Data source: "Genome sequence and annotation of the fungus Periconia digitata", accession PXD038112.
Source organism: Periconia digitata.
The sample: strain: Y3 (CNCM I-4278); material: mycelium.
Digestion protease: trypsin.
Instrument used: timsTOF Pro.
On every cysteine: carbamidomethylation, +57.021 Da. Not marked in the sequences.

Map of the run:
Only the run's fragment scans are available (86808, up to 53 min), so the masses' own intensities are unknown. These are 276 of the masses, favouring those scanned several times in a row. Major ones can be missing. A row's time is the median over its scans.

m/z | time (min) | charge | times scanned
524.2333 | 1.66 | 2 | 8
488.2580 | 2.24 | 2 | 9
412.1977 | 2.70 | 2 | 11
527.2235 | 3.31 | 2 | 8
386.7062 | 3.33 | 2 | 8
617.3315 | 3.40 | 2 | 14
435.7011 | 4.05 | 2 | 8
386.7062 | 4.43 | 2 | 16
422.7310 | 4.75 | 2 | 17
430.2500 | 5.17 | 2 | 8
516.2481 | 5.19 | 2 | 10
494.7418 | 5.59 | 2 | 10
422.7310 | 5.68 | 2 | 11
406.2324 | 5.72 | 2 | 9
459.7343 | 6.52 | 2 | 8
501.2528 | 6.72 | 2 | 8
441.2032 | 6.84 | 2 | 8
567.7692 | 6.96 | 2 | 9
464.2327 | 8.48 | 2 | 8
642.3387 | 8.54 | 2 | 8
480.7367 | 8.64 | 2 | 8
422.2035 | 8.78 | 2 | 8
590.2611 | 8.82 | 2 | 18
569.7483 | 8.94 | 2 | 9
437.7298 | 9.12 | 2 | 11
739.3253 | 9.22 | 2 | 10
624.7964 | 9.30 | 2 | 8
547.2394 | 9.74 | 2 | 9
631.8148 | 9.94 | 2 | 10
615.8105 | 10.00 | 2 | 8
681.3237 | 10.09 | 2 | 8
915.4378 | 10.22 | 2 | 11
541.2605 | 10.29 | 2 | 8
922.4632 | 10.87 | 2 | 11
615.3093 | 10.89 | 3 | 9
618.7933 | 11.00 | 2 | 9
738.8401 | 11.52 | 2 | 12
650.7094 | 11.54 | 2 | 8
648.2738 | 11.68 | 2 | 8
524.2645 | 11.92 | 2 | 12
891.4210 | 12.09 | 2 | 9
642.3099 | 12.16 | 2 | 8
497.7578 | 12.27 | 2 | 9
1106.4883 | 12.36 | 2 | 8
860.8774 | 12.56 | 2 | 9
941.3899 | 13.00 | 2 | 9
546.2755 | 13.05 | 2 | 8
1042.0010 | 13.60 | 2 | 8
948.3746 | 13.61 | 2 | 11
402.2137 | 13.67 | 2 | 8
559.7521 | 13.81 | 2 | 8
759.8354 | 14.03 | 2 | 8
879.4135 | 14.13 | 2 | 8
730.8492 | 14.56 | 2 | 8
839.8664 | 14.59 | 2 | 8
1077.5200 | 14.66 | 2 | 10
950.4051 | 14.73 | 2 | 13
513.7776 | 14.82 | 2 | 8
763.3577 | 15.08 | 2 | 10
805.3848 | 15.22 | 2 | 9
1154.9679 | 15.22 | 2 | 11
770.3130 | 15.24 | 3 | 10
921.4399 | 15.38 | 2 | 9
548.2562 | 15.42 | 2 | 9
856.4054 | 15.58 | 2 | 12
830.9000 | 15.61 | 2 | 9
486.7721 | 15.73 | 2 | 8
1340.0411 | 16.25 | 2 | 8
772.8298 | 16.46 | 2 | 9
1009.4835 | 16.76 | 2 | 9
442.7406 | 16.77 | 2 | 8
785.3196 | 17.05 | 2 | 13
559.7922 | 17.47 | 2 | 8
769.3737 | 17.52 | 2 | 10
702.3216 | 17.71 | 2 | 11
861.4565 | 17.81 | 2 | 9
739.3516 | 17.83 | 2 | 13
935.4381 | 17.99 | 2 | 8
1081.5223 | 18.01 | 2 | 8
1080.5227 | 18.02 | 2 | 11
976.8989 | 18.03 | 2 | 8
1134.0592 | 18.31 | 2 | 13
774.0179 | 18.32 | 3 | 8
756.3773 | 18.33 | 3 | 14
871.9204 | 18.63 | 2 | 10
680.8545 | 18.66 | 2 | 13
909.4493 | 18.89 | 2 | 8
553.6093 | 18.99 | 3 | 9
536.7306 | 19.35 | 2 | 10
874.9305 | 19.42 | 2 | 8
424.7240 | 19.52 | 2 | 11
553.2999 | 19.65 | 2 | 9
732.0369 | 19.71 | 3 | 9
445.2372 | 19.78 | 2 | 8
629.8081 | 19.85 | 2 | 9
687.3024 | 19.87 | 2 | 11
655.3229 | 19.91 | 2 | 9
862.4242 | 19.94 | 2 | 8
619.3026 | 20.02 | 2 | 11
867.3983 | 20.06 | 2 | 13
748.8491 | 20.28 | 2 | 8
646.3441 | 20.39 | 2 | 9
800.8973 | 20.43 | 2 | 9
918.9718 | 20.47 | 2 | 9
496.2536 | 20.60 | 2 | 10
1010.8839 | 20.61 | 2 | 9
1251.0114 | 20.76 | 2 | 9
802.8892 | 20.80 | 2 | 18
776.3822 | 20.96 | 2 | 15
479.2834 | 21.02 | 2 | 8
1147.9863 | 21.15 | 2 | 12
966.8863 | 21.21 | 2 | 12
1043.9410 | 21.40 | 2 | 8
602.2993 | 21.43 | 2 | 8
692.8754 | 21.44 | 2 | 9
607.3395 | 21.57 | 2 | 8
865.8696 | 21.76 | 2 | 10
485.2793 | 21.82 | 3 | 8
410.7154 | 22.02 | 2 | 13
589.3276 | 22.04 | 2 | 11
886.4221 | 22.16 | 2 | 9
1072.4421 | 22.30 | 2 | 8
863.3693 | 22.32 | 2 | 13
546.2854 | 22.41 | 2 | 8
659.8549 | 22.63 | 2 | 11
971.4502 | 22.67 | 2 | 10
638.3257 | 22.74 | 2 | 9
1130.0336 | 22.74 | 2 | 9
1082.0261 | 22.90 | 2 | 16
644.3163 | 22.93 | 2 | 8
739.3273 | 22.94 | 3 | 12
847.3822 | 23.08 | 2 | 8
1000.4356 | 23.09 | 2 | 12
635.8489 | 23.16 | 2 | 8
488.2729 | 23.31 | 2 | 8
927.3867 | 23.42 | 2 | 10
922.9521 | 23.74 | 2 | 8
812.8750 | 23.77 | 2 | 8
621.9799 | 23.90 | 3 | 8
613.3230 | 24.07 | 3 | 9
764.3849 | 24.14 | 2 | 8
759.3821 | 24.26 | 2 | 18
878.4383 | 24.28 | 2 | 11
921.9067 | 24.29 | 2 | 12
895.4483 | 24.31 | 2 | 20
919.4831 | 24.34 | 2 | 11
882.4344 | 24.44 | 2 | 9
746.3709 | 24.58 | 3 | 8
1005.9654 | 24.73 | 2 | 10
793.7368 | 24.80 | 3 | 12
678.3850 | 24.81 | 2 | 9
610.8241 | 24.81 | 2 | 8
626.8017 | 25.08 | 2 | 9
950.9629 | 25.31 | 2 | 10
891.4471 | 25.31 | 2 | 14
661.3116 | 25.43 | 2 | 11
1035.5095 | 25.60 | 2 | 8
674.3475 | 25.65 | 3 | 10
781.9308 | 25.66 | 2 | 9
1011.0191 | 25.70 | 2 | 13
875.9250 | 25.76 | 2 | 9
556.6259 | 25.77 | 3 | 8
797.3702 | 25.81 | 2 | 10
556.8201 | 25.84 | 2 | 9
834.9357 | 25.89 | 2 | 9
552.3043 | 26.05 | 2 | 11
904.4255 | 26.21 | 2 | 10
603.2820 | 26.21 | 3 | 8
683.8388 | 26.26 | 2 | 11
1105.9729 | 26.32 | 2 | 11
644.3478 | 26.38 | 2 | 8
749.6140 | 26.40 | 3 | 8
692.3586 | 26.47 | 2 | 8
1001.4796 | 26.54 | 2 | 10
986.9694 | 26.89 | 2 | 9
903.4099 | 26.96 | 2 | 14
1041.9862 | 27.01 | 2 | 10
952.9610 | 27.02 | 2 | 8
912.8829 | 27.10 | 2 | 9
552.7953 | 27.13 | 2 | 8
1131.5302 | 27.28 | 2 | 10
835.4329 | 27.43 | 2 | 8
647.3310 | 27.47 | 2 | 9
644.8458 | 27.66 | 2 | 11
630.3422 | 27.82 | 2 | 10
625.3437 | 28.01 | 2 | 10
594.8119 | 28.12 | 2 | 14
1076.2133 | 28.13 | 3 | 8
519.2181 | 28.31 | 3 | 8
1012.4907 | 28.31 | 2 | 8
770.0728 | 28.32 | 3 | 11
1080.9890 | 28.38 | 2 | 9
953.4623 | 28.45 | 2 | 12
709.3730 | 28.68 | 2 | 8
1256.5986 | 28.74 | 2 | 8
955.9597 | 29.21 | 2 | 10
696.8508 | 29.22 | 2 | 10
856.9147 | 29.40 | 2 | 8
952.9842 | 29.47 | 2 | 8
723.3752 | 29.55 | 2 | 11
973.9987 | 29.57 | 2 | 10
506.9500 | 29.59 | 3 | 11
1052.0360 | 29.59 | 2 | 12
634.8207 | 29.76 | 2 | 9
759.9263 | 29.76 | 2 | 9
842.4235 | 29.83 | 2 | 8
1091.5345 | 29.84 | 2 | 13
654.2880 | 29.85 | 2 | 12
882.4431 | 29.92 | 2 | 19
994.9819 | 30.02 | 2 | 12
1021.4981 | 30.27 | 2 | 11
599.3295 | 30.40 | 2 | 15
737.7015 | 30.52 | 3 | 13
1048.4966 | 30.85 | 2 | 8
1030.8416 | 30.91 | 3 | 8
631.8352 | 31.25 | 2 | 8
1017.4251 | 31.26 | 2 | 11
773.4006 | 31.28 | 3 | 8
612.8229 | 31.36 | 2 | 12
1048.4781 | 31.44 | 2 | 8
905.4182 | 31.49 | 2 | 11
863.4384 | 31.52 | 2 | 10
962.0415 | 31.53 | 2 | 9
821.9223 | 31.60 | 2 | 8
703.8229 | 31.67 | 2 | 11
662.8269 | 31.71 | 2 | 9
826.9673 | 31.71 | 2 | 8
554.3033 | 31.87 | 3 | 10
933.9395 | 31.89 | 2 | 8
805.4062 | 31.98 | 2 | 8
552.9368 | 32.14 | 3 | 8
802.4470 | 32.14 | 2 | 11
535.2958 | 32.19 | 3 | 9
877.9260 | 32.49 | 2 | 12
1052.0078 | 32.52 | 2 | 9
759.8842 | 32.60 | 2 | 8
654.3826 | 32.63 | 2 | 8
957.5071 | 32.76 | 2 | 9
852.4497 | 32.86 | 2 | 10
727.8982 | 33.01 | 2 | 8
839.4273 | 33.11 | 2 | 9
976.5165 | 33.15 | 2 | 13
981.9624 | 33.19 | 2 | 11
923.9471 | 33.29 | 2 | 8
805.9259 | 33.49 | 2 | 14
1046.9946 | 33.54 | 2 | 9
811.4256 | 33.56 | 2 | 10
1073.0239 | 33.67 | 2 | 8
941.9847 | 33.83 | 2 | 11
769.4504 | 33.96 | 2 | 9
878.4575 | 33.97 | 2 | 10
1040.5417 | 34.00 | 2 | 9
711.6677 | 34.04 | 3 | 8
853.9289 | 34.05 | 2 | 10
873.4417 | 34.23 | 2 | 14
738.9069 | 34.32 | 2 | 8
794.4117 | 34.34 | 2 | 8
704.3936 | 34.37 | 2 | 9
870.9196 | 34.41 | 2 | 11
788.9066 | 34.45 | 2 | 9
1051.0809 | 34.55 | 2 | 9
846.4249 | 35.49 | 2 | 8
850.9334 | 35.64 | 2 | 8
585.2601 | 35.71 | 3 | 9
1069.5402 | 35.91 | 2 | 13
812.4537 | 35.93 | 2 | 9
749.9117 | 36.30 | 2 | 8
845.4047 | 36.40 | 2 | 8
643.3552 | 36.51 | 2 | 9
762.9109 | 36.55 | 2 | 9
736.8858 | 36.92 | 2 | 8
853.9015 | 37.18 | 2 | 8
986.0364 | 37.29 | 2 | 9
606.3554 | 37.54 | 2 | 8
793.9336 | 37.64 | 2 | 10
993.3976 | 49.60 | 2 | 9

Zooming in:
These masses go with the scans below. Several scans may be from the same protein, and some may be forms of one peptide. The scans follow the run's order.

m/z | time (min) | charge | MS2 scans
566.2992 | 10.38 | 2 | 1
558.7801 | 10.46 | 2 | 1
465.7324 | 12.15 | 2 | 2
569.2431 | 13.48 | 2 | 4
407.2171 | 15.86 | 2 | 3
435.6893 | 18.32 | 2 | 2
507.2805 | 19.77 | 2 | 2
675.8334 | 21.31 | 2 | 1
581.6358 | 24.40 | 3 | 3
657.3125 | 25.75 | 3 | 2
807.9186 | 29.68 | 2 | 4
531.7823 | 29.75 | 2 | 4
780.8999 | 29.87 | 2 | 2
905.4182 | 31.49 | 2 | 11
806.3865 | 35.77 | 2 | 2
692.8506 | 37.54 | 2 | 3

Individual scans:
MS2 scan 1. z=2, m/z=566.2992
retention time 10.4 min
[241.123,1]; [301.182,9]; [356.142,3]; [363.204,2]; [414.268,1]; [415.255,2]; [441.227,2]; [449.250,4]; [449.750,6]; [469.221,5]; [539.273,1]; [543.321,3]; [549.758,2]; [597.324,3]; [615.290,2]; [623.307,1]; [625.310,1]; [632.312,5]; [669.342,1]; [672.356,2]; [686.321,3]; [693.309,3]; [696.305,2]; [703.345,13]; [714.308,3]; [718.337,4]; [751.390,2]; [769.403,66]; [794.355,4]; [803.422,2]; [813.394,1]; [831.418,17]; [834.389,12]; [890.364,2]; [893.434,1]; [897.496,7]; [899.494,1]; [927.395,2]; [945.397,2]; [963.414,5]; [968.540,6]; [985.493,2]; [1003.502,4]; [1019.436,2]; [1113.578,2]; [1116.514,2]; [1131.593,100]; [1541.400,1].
Top hit: YAKPEELPGK
Confidence: near certain, 99%
Other contenders: nothing close
Identified fragments: 301.182: y3, 356.142: int(PEE), 363.204: b3, 414.268: y4, 449.250: y8++, 543.321: y5, 672.356: y6, 718.337: b6, 751.390: y7-H2O, 769.403: y7, 803.422: a7, 813.394: b7-H2O, 831.418: b7, 897.496: y8, 968.540: y9, 985.493: b9, 1131.593: precursor

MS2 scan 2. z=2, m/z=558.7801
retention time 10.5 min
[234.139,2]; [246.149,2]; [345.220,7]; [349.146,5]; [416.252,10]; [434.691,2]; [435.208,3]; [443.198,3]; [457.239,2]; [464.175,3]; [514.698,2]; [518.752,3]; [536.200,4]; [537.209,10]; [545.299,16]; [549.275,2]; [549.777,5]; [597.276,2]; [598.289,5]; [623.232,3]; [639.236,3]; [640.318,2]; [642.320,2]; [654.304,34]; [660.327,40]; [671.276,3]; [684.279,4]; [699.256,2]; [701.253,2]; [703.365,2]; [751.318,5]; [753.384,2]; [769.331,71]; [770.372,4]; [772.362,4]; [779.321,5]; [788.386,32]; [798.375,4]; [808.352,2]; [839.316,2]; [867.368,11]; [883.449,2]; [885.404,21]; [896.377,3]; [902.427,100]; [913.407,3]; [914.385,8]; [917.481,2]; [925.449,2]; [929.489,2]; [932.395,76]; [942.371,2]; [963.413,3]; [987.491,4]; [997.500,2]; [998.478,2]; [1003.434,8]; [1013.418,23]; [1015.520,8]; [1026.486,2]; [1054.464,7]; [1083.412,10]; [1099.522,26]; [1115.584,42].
Top hit: TLNQDEAVAR
Confidence: near certain, 99%
Other contenders: nothing close
Identified fragments: 345.220: y3, 416.252: y4, 443.198: y8-NH3++, 457.239: b4, 545.299: y5, 549.777: precursor-H2O++, 642.320: y6-H2O, 660.327: y6, 684.279: b6-NH3, 770.372: y7-H2O, 788.386: y7, 885.404: y8-NH3, 902.427: y8, 997.500: y9-H2O, 998.478: y9-NH3, 1015.520: y9

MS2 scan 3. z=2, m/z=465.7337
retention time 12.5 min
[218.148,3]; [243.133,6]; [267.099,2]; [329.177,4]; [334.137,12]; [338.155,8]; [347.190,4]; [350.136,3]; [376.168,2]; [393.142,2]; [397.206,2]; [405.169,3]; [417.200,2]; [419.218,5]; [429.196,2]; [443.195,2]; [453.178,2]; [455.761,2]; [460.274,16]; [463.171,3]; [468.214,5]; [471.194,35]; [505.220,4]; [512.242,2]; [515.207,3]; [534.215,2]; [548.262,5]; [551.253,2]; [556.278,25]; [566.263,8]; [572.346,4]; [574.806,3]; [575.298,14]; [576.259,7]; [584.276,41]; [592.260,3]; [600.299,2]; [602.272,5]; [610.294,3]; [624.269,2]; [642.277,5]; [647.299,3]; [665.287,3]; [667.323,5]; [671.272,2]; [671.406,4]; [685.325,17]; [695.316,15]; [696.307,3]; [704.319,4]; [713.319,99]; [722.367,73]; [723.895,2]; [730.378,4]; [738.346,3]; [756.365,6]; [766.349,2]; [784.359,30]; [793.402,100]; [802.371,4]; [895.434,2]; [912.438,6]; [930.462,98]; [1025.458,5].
Top hit: HAFDLEAK
Confidence: near certain, 99%
Other contenders: nothing close
Identified fragments: 218.148: y2, 243.133: int(LE), 329.177: y3-H2O, 334.137: int(AFD), 338.155: b3-H2O, 347.190: y3, 397.206: y7++, 429.196: int(DLEA), 460.274: y4, 471.194: b4, 566.263: b5-H2O, 575.298: y5, 584.276: b5, 685.325: a6, 695.316: b6-H2O, 713.319: b6, 722.367: y6, 756.365: a7, 766.349: b7-H2O, 784.359: b7, 793.402: y7, 930.462: precursor

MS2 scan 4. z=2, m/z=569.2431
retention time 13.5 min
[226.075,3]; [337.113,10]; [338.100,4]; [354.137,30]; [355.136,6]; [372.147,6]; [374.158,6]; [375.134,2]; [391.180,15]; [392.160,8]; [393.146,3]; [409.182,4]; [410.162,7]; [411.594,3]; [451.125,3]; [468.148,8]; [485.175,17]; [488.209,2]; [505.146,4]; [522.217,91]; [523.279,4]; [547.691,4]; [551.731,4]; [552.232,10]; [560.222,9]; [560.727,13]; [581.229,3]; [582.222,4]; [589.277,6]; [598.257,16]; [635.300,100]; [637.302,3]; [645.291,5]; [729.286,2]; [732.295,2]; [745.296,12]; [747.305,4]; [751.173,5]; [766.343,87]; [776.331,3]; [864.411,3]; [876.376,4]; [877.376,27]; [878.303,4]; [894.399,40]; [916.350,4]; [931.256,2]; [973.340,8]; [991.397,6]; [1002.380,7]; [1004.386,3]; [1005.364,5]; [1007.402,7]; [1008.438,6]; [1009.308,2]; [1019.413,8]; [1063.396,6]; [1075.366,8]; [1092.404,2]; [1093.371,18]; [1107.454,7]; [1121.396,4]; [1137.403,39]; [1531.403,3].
Top hit: ENQMIMEDK
Confidence: near certain, 99%
Other contenders: nothing close
Identified fragments: 354.137: b3-H2O, 372.147: b3, 374.158: y3-NH3, 391.180: y3, 485.175: b4-H2O, 522.217: y4, 560.727: precursor-NH3++, 598.257: b5-H2O, 635.300: y5, 729.286: b6-H2O, 747.305: b6, 766.343: y6, 876.376: y7-H2O, 877.376: y7-NH3, 894.399: y7, 991.397: y8-NH3, 1008.438: y8

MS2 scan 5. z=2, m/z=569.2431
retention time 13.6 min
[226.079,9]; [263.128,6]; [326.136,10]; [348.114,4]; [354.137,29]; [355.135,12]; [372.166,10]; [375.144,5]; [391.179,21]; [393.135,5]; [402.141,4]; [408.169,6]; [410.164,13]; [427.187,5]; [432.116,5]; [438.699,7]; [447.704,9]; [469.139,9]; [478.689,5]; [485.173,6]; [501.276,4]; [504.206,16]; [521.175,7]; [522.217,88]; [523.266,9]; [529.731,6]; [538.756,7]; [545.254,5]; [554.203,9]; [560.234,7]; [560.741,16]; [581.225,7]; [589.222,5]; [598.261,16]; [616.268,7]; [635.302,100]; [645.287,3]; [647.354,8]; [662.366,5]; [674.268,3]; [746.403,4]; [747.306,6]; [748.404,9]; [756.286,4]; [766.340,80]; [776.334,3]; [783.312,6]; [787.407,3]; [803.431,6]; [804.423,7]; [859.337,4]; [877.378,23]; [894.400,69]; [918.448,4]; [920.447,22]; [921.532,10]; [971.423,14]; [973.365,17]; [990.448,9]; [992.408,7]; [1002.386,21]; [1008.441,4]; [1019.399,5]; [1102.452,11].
Same precursor as scan 4 and at about the same time. Recurring here: scan 4's b6, y3, y4, y5, y6, y7 and y8.
Top hit: ENQMIMEDK
Confidence: near certain, 99%
Other contenders: nothing close
Identified fragments: 226.079: b2-H2O, 354.137: b3-H2O, 391.179: y3, 438.699: y7-H2O++, 447.704: y7++, 485.173: b4-H2O, 504.206: y4-H2O, 522.217: y4, 560.234: precursor-H2O++, 598.261: b5-H2O, 616.268: b5, 635.302: y5, 747.306: b6, 766.340: y6, 877.378: y7-NH3, 894.400: y7, 973.365: b8-H2O, 1008.441: y8

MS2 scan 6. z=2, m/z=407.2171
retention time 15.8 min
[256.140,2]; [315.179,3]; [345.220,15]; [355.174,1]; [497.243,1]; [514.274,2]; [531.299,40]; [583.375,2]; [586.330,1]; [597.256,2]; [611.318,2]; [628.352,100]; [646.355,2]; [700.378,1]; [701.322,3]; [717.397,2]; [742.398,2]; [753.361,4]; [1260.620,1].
Top hit: ANPWIGR
Confidence: near certain, 99%
Other contenders: nothing close
Identified fragments: 345.220: y3, 514.274: y4-NH3, 531.299: y4, 611.318: y5-NH3, 628.352: y5, 742.398: y6

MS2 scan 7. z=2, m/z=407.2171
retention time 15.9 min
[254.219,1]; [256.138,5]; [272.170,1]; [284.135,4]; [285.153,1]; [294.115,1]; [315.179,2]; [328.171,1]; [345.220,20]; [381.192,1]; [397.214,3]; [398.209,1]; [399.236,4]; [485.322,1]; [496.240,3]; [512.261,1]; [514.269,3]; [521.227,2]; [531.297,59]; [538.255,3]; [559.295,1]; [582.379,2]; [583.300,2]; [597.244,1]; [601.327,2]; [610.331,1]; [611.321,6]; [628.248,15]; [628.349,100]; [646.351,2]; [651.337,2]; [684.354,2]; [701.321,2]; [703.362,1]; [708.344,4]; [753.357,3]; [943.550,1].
The same precursor as scan 6 and at about the same time. Shared peaks include that scan's y3, y4 and y5.
Top hit: ANPWIGR
Confidence: likely, 65%
Other contenders: nothing close
Identified fragments: 345.220: y3, 398.209: precursor-H2O++, 514.269: y4-NH3, 531.297: y4, 611.321: y5-NH3, 628.349: y5

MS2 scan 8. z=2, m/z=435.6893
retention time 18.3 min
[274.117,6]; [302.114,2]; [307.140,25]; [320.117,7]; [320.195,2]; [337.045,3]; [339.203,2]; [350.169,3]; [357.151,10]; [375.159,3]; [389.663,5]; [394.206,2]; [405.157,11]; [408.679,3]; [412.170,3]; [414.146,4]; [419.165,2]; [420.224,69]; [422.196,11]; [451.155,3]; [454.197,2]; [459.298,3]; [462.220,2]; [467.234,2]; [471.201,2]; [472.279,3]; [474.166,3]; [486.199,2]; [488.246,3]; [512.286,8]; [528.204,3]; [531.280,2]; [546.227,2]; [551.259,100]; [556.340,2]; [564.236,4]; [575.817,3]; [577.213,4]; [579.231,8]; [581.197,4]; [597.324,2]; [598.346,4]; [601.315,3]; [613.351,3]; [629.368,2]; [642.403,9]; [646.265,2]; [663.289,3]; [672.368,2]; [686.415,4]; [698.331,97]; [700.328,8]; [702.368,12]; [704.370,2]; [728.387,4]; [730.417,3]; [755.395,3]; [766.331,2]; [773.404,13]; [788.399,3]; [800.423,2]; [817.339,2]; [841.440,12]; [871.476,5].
Top hit: GDFMICK
Confidence: very likely, 90%
Other contenders: nothing close
Identified fragments: 302.114: b3-H2O, 307.140: y2, 420.224: y3, 551.259: y4, 698.331: y5

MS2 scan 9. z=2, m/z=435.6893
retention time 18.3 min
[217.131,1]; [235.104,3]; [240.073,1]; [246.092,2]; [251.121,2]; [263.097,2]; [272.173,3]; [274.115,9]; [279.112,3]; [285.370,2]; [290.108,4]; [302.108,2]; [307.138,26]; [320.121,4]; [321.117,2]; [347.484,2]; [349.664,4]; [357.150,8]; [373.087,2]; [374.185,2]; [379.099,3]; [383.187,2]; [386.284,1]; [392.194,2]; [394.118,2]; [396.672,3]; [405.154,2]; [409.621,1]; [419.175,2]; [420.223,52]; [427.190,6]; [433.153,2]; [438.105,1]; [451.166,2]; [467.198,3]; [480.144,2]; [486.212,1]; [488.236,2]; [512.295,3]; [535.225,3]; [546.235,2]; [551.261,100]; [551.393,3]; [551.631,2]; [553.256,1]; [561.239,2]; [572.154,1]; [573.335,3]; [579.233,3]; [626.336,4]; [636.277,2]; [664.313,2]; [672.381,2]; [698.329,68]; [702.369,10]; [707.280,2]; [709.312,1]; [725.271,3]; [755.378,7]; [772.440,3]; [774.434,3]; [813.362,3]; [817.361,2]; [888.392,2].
The same precursor as scan 8 and at about the same time. The peaks in common include that scan's y2, y3, y4 and y5.
Top hit: GDFMICK
Confidence: near certain, 99%
Other contenders: nothing close
Identified fragments: 251.121: int(FM-CO), 279.112: int(FM), 302.108: b3-H2O, 307.138: y2, 320.121: b3, 349.664: y5++, 392.194: int(FMI), 420.223: y3, 433.153: b4-H2O, 451.166: b4, 546.235: b5-H2O, 551.261: y4, 698.329: y5, 813.362: y6

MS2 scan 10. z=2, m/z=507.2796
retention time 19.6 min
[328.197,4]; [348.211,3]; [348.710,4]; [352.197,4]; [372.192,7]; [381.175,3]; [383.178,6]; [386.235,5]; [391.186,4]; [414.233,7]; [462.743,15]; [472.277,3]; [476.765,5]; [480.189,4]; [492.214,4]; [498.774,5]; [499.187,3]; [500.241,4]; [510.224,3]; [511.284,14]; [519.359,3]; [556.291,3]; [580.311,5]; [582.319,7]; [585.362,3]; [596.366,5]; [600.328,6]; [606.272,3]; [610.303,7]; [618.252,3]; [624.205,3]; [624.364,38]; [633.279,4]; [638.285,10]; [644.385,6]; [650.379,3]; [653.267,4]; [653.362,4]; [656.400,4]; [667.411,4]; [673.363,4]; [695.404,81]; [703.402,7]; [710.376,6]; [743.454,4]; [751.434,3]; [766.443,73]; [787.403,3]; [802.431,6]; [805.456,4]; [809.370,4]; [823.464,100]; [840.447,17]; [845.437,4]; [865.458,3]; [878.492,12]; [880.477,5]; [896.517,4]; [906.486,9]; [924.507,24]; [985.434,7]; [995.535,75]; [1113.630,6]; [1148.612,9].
Top hit: KGDLPLAAGTA
Confidence: near certain, 99%
Other contenders: nothing close
Identified fragments: 348.211: b7++, 372.192: y5-H2O, 386.235: a4, 414.233: b4, 498.774: precursor-NH3++, 511.284: b5, 582.319: y7-H2O, 600.328: y7, 624.364: b6, 667.411: a7, 695.404: b7, 766.443: b8, 805.456: b9-H2O, 823.464: b9, 896.517: a10, 906.486: b10-H2O, 924.507: b10

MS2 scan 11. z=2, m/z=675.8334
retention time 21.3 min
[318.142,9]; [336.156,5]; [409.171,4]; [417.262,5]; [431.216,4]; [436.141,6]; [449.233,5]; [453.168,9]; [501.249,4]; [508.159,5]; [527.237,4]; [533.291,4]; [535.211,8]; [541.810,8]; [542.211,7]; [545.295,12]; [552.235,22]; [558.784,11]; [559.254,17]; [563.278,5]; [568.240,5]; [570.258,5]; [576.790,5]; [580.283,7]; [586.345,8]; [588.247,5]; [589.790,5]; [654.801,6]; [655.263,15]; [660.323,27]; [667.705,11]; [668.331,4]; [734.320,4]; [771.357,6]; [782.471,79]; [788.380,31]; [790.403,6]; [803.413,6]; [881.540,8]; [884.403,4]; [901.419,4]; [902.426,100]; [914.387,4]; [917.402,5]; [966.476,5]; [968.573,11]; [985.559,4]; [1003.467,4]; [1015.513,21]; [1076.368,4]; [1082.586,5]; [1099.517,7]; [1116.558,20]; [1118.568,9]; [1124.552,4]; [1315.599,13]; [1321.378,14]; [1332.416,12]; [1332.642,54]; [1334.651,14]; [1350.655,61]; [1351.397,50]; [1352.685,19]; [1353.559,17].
Relative to scan 2, this peptide measures about 234.11 Da heavier. Shared peaks include that scan's y5, y6, y7, y8 and y9.
Top hit: SFTLNQDEAVAR
Confidence: near certain, 99%
Other contenders: nothing close
Identified fragments: 318.142: b3-H2O, 336.156: b3, 449.233: b4, 545.295: y5, 558.784: y10++, 563.278: b5, 660.323: y6, 771.357: y7-NH3, 788.380: y7, 884.403: y8-H2O, 902.426: y8, 917.402: b8-H2O, 1015.513: y9, 1099.517: y10-NH3, 1116.558: y10, 1350.655: precursor

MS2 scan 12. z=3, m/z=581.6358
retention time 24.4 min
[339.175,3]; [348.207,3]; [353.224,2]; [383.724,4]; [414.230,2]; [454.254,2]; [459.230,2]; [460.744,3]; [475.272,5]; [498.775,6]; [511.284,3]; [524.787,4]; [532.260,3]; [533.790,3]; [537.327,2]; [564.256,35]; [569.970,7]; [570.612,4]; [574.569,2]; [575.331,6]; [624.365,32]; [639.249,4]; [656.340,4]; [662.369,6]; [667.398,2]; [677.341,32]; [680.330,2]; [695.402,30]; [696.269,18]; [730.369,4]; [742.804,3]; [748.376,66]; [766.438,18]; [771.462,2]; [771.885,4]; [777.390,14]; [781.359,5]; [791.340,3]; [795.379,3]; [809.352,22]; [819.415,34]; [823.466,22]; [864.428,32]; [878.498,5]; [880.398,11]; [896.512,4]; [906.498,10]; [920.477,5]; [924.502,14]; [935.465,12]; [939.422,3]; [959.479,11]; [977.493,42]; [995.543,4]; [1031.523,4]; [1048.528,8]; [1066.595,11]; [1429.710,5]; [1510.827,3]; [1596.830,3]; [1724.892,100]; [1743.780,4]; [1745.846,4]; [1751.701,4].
Relative to scan 10, this peptide measures about 729.34 Da heavier. The peaks in common include scan 10's b4, b5, b6, b7, b7++, b8, b9 and b10.
Top hit: KGDLPLAAGTAALDQSSK
Confidence: very likely, 90%
Other contenders: nothing close
Identified fragments: 339.175: y6++, 348.207: b7++, 383.724: b8++, 414.230: b4, 454.254: b10-NH3++, 460.744: y9++, 511.284: b5, 524.787: b12-H2O++, 533.790: b12++, 564.256: y5, 624.365: b6, 656.340: y14-H2O++, 677.341: y6, 695.402: b7, 730.369: y7-H2O, 748.376: y7, 766.438: b8, 819.415: y8, 823.466: b9, 896.512: a10, 906.498: b10-H2O, 920.477: y9, 924.502: b10, 959.479: y10-H2O, 977.493: y10, 995.543: b11, 1048.528: y11, 1066.595: b12, 1596.830: b17
Apparently also in the isolation window: GHWEEGLASDSESIVK/3 at m/z 581.94, with 639.249: b5, 662.369: y6, 696.269: b6, 777.390: y7, 809.352: b7, 864.428: y8, 935.465: y9

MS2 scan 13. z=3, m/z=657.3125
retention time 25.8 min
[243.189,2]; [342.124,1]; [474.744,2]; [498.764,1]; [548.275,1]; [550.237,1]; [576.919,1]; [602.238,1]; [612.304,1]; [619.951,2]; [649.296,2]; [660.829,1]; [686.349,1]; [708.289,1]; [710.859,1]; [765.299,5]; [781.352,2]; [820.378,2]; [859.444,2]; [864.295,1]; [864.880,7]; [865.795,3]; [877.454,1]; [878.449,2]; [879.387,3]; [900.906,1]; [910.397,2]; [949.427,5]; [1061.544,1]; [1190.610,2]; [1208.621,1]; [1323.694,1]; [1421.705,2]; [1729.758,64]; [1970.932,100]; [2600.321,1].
Top hit: LKPEDIDHIEMVGGCTR
Confidence: very likely, 90%
Other contenders: nothing close
Identified fragments: 474.744: b8++, 550.237: y5, 649.296: y6, 710.859: b12++, 864.880: y15++, 1061.544: b9, 1190.610: b10

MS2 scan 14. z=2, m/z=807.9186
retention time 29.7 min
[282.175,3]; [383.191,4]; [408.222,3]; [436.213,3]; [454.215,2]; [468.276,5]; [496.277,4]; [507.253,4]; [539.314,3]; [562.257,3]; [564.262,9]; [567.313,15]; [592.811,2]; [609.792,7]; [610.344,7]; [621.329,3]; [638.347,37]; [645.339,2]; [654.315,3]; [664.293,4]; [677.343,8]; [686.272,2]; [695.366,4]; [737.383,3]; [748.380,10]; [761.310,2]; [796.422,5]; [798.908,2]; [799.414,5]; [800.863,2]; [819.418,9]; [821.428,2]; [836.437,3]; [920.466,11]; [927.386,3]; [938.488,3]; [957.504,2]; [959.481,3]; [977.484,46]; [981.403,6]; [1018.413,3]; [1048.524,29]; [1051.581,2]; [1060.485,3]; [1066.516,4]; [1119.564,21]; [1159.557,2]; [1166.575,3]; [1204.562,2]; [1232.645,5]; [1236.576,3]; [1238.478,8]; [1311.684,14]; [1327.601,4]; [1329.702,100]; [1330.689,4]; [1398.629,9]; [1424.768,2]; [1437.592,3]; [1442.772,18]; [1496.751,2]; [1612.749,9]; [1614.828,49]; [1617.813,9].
Relative to scan 12, the neutral mass is about 128.06 Da lighter. Recurring here: scan 12's y5, y6, y7, y8, y9, y10 and y11. Shifted by that mass: scan 12's b10 to 796.422 (b9 here).
Top hit: GDLPLAAGTAALDQSSK
Confidence: near certain, 99%
Other contenders: nothing close
Identified fragments: 383.191: b4, 496.277: b5, 539.314: a6, 564.262: y5, 567.313: b6, 638.347: b7, 677.343: y6, 695.366: b8, 748.380: y7, 796.422: b9, 798.908: precursor-H2O++, 799.414: precursor-NH3++, 819.418: y8, 920.466: y9, 938.488: b11, 959.481: y10-H2O, 977.484: y10, 1048.524: y11, 1051.581: b12, 1119.564: y12, 1232.645: y13, 1311.684: y14-H2O, 1329.702: y14, 1424.768: y15-H2O, 1442.772: y15, 1614.828: precursor

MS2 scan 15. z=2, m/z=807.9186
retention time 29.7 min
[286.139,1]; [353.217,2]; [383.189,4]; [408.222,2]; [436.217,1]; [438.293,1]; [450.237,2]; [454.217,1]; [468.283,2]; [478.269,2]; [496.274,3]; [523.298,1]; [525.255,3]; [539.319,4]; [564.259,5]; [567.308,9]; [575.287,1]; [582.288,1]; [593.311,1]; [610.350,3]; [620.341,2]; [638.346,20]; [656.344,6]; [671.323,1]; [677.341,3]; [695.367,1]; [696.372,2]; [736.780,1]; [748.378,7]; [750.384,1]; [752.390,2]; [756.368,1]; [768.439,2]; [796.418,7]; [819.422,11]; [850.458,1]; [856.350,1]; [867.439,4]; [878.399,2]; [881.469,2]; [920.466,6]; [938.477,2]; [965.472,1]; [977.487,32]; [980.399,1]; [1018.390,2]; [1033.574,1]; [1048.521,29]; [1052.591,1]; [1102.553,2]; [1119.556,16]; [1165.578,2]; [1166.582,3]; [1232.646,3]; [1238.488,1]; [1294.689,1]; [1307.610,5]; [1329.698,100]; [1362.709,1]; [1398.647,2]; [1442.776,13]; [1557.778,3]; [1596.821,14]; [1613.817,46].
Same precursor as scan 14 and at about the same time. Shared peaks include scan 14's y8, y9, y10, y11, y12, y13, y14 and y15.
Top hit: GDLPLAAGTAALDQSSK
Confidence: near certain, 99%
Other contenders: nothing close
Identified fragments: 286.139: b3, 353.217: int(PLAA), 383.189: b4, 478.269: b5-H2O, 496.274: b5, 539.319: a6, 564.259: y5, 567.308: b6, 610.350: a7, 620.341: b7-H2O, 638.346: b7, 656.344: y14-H2O++, 677.341: y6, 695.367: b8, 748.378: y7, 796.418: b9, 819.422: y8, 867.439: b10, 920.466: y9, 938.477: b11, 977.487: y10, 1033.574: b12-H2O, 1048.521: y11, 1102.553: y12-NH3, 1119.556: y12, 1166.582: b13, 1232.646: y13, 1329.698: y14, 1442.776: y15, 1557.778: y16

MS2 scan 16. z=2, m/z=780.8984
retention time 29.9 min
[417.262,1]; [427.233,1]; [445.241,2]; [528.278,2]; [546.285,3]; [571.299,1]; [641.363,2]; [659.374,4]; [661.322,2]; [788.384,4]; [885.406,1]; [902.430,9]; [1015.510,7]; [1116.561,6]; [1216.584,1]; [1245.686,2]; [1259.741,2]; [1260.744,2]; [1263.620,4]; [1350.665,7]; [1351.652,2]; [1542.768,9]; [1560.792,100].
Against scan 11, the neutral mass is about 210.13 Da heavier. Shared peaks include scan 11's y7, y8, y9 and y10. Shifted by that mass: scan 11's b3 to 546.285 (b5 here), b4 to 659.374 (b6 here).
Top hit: PLSFTLNQDEAVAR
Confidence: near certain, 99%
Other contenders: nothing close
Identified fragments: 427.233: b4-H2O, 445.241: b4, 528.278: b5-H2O, 546.285: b5, 641.363: b6-H2O, 659.374: b6, 788.384: y7, 885.406: y8-NH3, 902.430: y8, 1015.510: y9, 1116.561: y10, 1216.584: b11, 1263.620: y11, 1350.665: y12, 1560.792: precursor

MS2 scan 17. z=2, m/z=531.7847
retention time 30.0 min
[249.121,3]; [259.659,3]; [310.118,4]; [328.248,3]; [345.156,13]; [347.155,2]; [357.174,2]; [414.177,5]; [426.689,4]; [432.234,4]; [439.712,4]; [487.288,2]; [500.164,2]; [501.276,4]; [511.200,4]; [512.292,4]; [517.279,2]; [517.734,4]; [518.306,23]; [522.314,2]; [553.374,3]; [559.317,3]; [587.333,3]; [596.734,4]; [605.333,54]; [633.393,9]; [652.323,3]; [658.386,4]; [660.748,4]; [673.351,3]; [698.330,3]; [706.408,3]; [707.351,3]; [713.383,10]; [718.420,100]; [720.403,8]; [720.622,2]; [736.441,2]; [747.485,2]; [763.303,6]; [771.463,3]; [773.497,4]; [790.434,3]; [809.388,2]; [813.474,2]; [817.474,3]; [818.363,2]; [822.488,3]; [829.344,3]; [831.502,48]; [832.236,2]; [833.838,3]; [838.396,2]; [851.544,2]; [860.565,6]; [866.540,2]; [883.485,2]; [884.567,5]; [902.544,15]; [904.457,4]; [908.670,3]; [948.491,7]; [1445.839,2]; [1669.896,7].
Top hit: CAILSPVFR
Confidence: near certain, 99%
Other contenders: nothing close
Identified fragments: 259.659: y4++, 345.156: b3, 501.276: y4-NH3, 518.306: y4, 587.333: y5-H2O, 605.333: y5, 718.420: y6, 831.502: y7, 902.544: y8

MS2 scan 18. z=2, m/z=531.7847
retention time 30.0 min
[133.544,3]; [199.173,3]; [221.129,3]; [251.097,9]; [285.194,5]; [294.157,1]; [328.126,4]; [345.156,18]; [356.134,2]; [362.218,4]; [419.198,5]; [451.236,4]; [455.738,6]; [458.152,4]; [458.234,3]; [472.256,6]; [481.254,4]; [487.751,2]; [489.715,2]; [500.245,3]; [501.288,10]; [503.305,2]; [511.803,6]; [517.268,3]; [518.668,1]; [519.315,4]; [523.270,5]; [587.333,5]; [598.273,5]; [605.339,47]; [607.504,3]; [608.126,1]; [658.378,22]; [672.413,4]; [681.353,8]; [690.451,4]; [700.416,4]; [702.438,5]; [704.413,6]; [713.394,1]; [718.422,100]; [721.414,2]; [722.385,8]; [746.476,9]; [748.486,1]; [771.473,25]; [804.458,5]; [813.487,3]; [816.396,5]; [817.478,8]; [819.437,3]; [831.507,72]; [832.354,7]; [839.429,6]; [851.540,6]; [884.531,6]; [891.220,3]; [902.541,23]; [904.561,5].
Same precursor as scan 17 and at about the same time. The peaks in common include that scan's b3, y5, y6, y7 and y8.
Top hit: CAILSPVFR
Confidence: very likely, 95%
Other contenders: nothing close
Identified fragments: 345.156: b3, 458.234: b4, 523.270: precursor-NH3++, 587.333: y5-H2O, 605.339: y5, 700.416: y6-H2O, 718.422: y6, 813.487: y7-H2O, 831.507: y7, 884.531: y8-H2O, 902.541: y8

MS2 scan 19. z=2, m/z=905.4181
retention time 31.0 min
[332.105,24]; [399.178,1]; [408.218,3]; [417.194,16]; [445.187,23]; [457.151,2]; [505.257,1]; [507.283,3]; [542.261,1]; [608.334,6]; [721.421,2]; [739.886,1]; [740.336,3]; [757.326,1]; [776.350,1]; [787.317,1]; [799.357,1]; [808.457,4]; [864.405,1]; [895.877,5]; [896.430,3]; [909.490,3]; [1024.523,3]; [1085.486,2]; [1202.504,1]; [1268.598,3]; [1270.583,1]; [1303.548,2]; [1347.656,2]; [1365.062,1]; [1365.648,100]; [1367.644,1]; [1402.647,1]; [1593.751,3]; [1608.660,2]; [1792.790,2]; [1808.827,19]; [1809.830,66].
Top hit: SEDIPDEDTSLTVFNK
Confidence: near certain, 99%
Other contenders: nothing close
Identified fragments: 332.105: b3, 408.218: y3, 417.194: a4, 445.187: b4, 457.151: int(PDED), 507.283: y4, 608.334: y5, 721.421: y6, 739.886: y13++, 808.457: y7, 896.430: precursor-H2O++, 909.490: y8, 1024.523: y9, 1202.504: b11, 1268.598: y11, 1303.548: b12, 1347.656: y12-H2O, 1365.648: y12, 1402.647: b13, 1593.751: y14, 1809.830: precursor

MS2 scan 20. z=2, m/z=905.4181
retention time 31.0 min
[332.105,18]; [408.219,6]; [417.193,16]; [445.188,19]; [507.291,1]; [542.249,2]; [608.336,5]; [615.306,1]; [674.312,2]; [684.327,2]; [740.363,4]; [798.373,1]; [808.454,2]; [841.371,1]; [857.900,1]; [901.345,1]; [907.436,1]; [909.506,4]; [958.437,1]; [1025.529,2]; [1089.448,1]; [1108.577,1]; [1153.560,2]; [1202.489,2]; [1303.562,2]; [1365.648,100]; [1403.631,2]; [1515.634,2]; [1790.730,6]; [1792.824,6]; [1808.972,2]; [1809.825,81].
The same precursor as scan 19 and at about the same time. The peaks in common include that scan's b11, b12, y3, y4, y5, y7, y8 and y12.
Top hit: SEDIPDEDTSLTVFNK
Confidence: near certain, 99%
Other contenders: nothing close
Identified fragments: 332.105: b3, 408.219: y3, 417.193: a4, 445.188: b4, 507.291: y4, 542.249: b5, 608.336: y5, 674.312: y12-H2O++, 808.454: y7, 901.345: b8, 909.506: y8, 1153.560: y10, 1202.489: b11, 1303.562: b12, 1365.648: y12, 1809.825: precursor

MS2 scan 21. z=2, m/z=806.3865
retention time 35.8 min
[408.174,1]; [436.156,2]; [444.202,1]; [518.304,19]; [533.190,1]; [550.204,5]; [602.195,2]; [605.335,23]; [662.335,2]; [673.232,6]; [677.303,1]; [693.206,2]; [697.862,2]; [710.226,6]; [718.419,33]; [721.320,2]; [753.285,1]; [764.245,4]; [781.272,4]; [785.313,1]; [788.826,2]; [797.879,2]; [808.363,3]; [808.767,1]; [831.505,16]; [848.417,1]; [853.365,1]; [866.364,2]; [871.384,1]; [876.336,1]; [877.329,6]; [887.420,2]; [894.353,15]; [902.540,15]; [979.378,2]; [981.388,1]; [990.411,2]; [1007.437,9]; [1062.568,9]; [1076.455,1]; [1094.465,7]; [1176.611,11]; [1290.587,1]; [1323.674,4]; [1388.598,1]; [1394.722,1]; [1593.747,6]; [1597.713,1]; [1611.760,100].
Relative to scan 17, the neutral mass is about 549.20 Da heavier. Shared peaks include that scan's y4, y5, y6, y7 and y8. Shifted by that mass: that scan's b3 to 894.353 (b8 here).
Top hit: GCAFNCAILSPVFR
Confidence: near certain, 99%
Other contenders: nothing close
Identified fragments: 518.304: y4, 550.204: b5, 605.335: y5, 693.206: b6-NH3, 697.862: y12++, 710.226: b6, 718.419: y6, 764.245: b7-NH3, 781.272: b7, 797.879: precursor-NH3++, 831.505: y7, 866.364: a8, 876.336: b8-H2O, 877.329: b8-NH3, 894.353: b8, 902.540: y8, 990.411: b9-NH3, 1007.437: b9, 1062.568: y9, 1076.455: b10-H2O, 1094.465: b10, 1176.611: y10, 1290.587: b12, 1323.674: y11, 1394.722: y12, 1611.760: precursor

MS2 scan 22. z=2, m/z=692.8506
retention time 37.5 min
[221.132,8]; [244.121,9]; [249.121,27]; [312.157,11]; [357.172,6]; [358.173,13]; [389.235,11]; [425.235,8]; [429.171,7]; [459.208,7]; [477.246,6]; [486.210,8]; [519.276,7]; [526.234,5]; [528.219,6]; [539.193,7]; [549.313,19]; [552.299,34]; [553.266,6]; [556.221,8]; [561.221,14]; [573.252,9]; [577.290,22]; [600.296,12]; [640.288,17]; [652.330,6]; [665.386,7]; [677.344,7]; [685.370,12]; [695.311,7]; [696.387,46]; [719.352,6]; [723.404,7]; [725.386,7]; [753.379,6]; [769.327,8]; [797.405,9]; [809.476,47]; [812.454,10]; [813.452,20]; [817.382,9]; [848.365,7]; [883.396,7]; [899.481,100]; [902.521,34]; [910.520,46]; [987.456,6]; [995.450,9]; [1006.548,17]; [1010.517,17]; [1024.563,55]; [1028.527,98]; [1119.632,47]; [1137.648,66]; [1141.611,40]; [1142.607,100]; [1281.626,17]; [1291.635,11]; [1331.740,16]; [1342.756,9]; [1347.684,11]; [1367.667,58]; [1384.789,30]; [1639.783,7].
Top hit: NELESFIYELK
Confidence: near certain, 99%
Other contenders: nothing close
Identified fragments: 357.172: b3, 389.235: y3, 459.208: int(ELES), 486.210: b4, 519.276: int(IYEL), 552.299: y4, 553.266: int(FIYE), 556.221: b5-NH3, 573.252: b5, 665.386: y5, 812.454: y6, 899.481: y7, 1010.517: y8-H2O, 1028.527: y8, 1141.611: y9

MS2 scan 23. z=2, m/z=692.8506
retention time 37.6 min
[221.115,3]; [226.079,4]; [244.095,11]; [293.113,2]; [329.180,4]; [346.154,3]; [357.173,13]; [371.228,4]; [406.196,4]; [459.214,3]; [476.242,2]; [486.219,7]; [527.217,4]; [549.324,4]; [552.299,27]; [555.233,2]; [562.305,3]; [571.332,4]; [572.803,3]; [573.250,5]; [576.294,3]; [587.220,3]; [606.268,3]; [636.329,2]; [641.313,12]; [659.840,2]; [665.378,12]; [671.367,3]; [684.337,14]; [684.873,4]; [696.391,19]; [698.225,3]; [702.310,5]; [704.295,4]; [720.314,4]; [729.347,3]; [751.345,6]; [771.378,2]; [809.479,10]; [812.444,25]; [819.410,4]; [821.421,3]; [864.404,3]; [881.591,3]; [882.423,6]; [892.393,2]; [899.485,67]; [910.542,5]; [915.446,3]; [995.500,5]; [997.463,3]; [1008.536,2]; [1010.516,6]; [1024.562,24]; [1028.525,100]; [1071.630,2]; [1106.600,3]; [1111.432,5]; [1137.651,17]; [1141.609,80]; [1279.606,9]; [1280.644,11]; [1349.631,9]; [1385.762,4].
The same precursor as scan 22 and at about the same time. Shared peaks include that scan's b4, b5, y4, y5, y6, y7, y8 and y9.
Top hit: NELESFIYELK
Confidence: near certain, 99%
Other contenders: nothing close
Identified fragments: 226.079: b2-H2O, 244.095: b2, 293.113: int(YE), 329.180: a3, 357.173: b3, 371.228: y3-H2O, 406.196: int(IYE), 486.219: b4, 552.299: y4, 555.233: b5-H2O, 562.305: y9-H2O++, 573.250: b5, 665.378: y5, 684.337: precursor-NH3++, 702.310: b6-H2O, 720.314: b6, 812.444: y6, 899.485: y7, 1010.516: y8-H2O, 1028.525: y8, 1141.609: y9

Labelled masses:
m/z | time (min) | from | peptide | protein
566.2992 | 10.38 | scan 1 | YAKPEELPGK | Heat shock protein Hsp88 (A0A9W4U1M1)
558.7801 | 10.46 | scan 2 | TLNQDEAVAR | Heat shock protein Hsp88 (A0A9W4U1M1)
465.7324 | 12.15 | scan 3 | HAFDLEAK | Heat shock protein Hsp88 (A0A9W4U1M1)
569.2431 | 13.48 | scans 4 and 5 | ENQMIMEDK | Heat shock protein Hsp88 (A0A9W4U1M1)
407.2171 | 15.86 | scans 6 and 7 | ANPWIGR | Heat shock protein Hsp88 (A0A9W4U1M1)
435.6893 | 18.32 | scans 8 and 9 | GDFMICK | Heat shock protein Hsp88 (A0A9W4U1M1)
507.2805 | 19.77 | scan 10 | KGDLPLAAGTA | Heat shock protein Hsp88 (A0A9W4U1M1)
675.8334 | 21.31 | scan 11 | SFTLNQDEAVAR | Heat shock protein Hsp88 (A0A9W4U1M1)
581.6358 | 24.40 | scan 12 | KGDLPLAAGTAALDQSSK | Heat shock protein Hsp88 (A0A9W4U1M1)
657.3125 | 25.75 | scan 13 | LKPEDIDHIEMVGGCTR | Heat shock protein Hsp88 (A0A9W4U1M1)
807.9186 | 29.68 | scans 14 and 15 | GDLPLAAGTAALDQSSK | Heat shock protein Hsp88 (A0A9W4U1M1)
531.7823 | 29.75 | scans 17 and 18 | CAILSPVFR | Heat shock protein Hsp88 (A0A9W4U1M1)
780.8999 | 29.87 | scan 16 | PLSFTLNQDEAVAR | Heat shock protein Hsp88 (A0A9W4U1M1)
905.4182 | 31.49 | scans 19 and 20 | SEDIPDEDTSLTVFNK | Heat shock protein Hsp88 (A0A9W4U1M1)
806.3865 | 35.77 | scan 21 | GCAFNCAILSPVFR | Heat shock protein Hsp88 (A0A9W4U1M1)
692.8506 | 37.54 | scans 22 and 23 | NELESFIYELK | Heat shock protein Hsp88 (A0A9W4U1M1)

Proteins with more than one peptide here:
- Scans 1, 2, 3, 4, 5, 6, 8, 9, 10, 11, 12, 13, 14, 15, 16, 17, 18, 19, 20, 21, 22 and 23: 16 peptides of Heat shock protein Hsp88 (PDIGIT_LOCUS334, A0A9W4U1M1). These scans cover residues 328-344, 359-386, 407-422, 438-462, 474-480, 539-556, 563-571 and 581-591 of its 716 residues. Scan 7 may belong here too.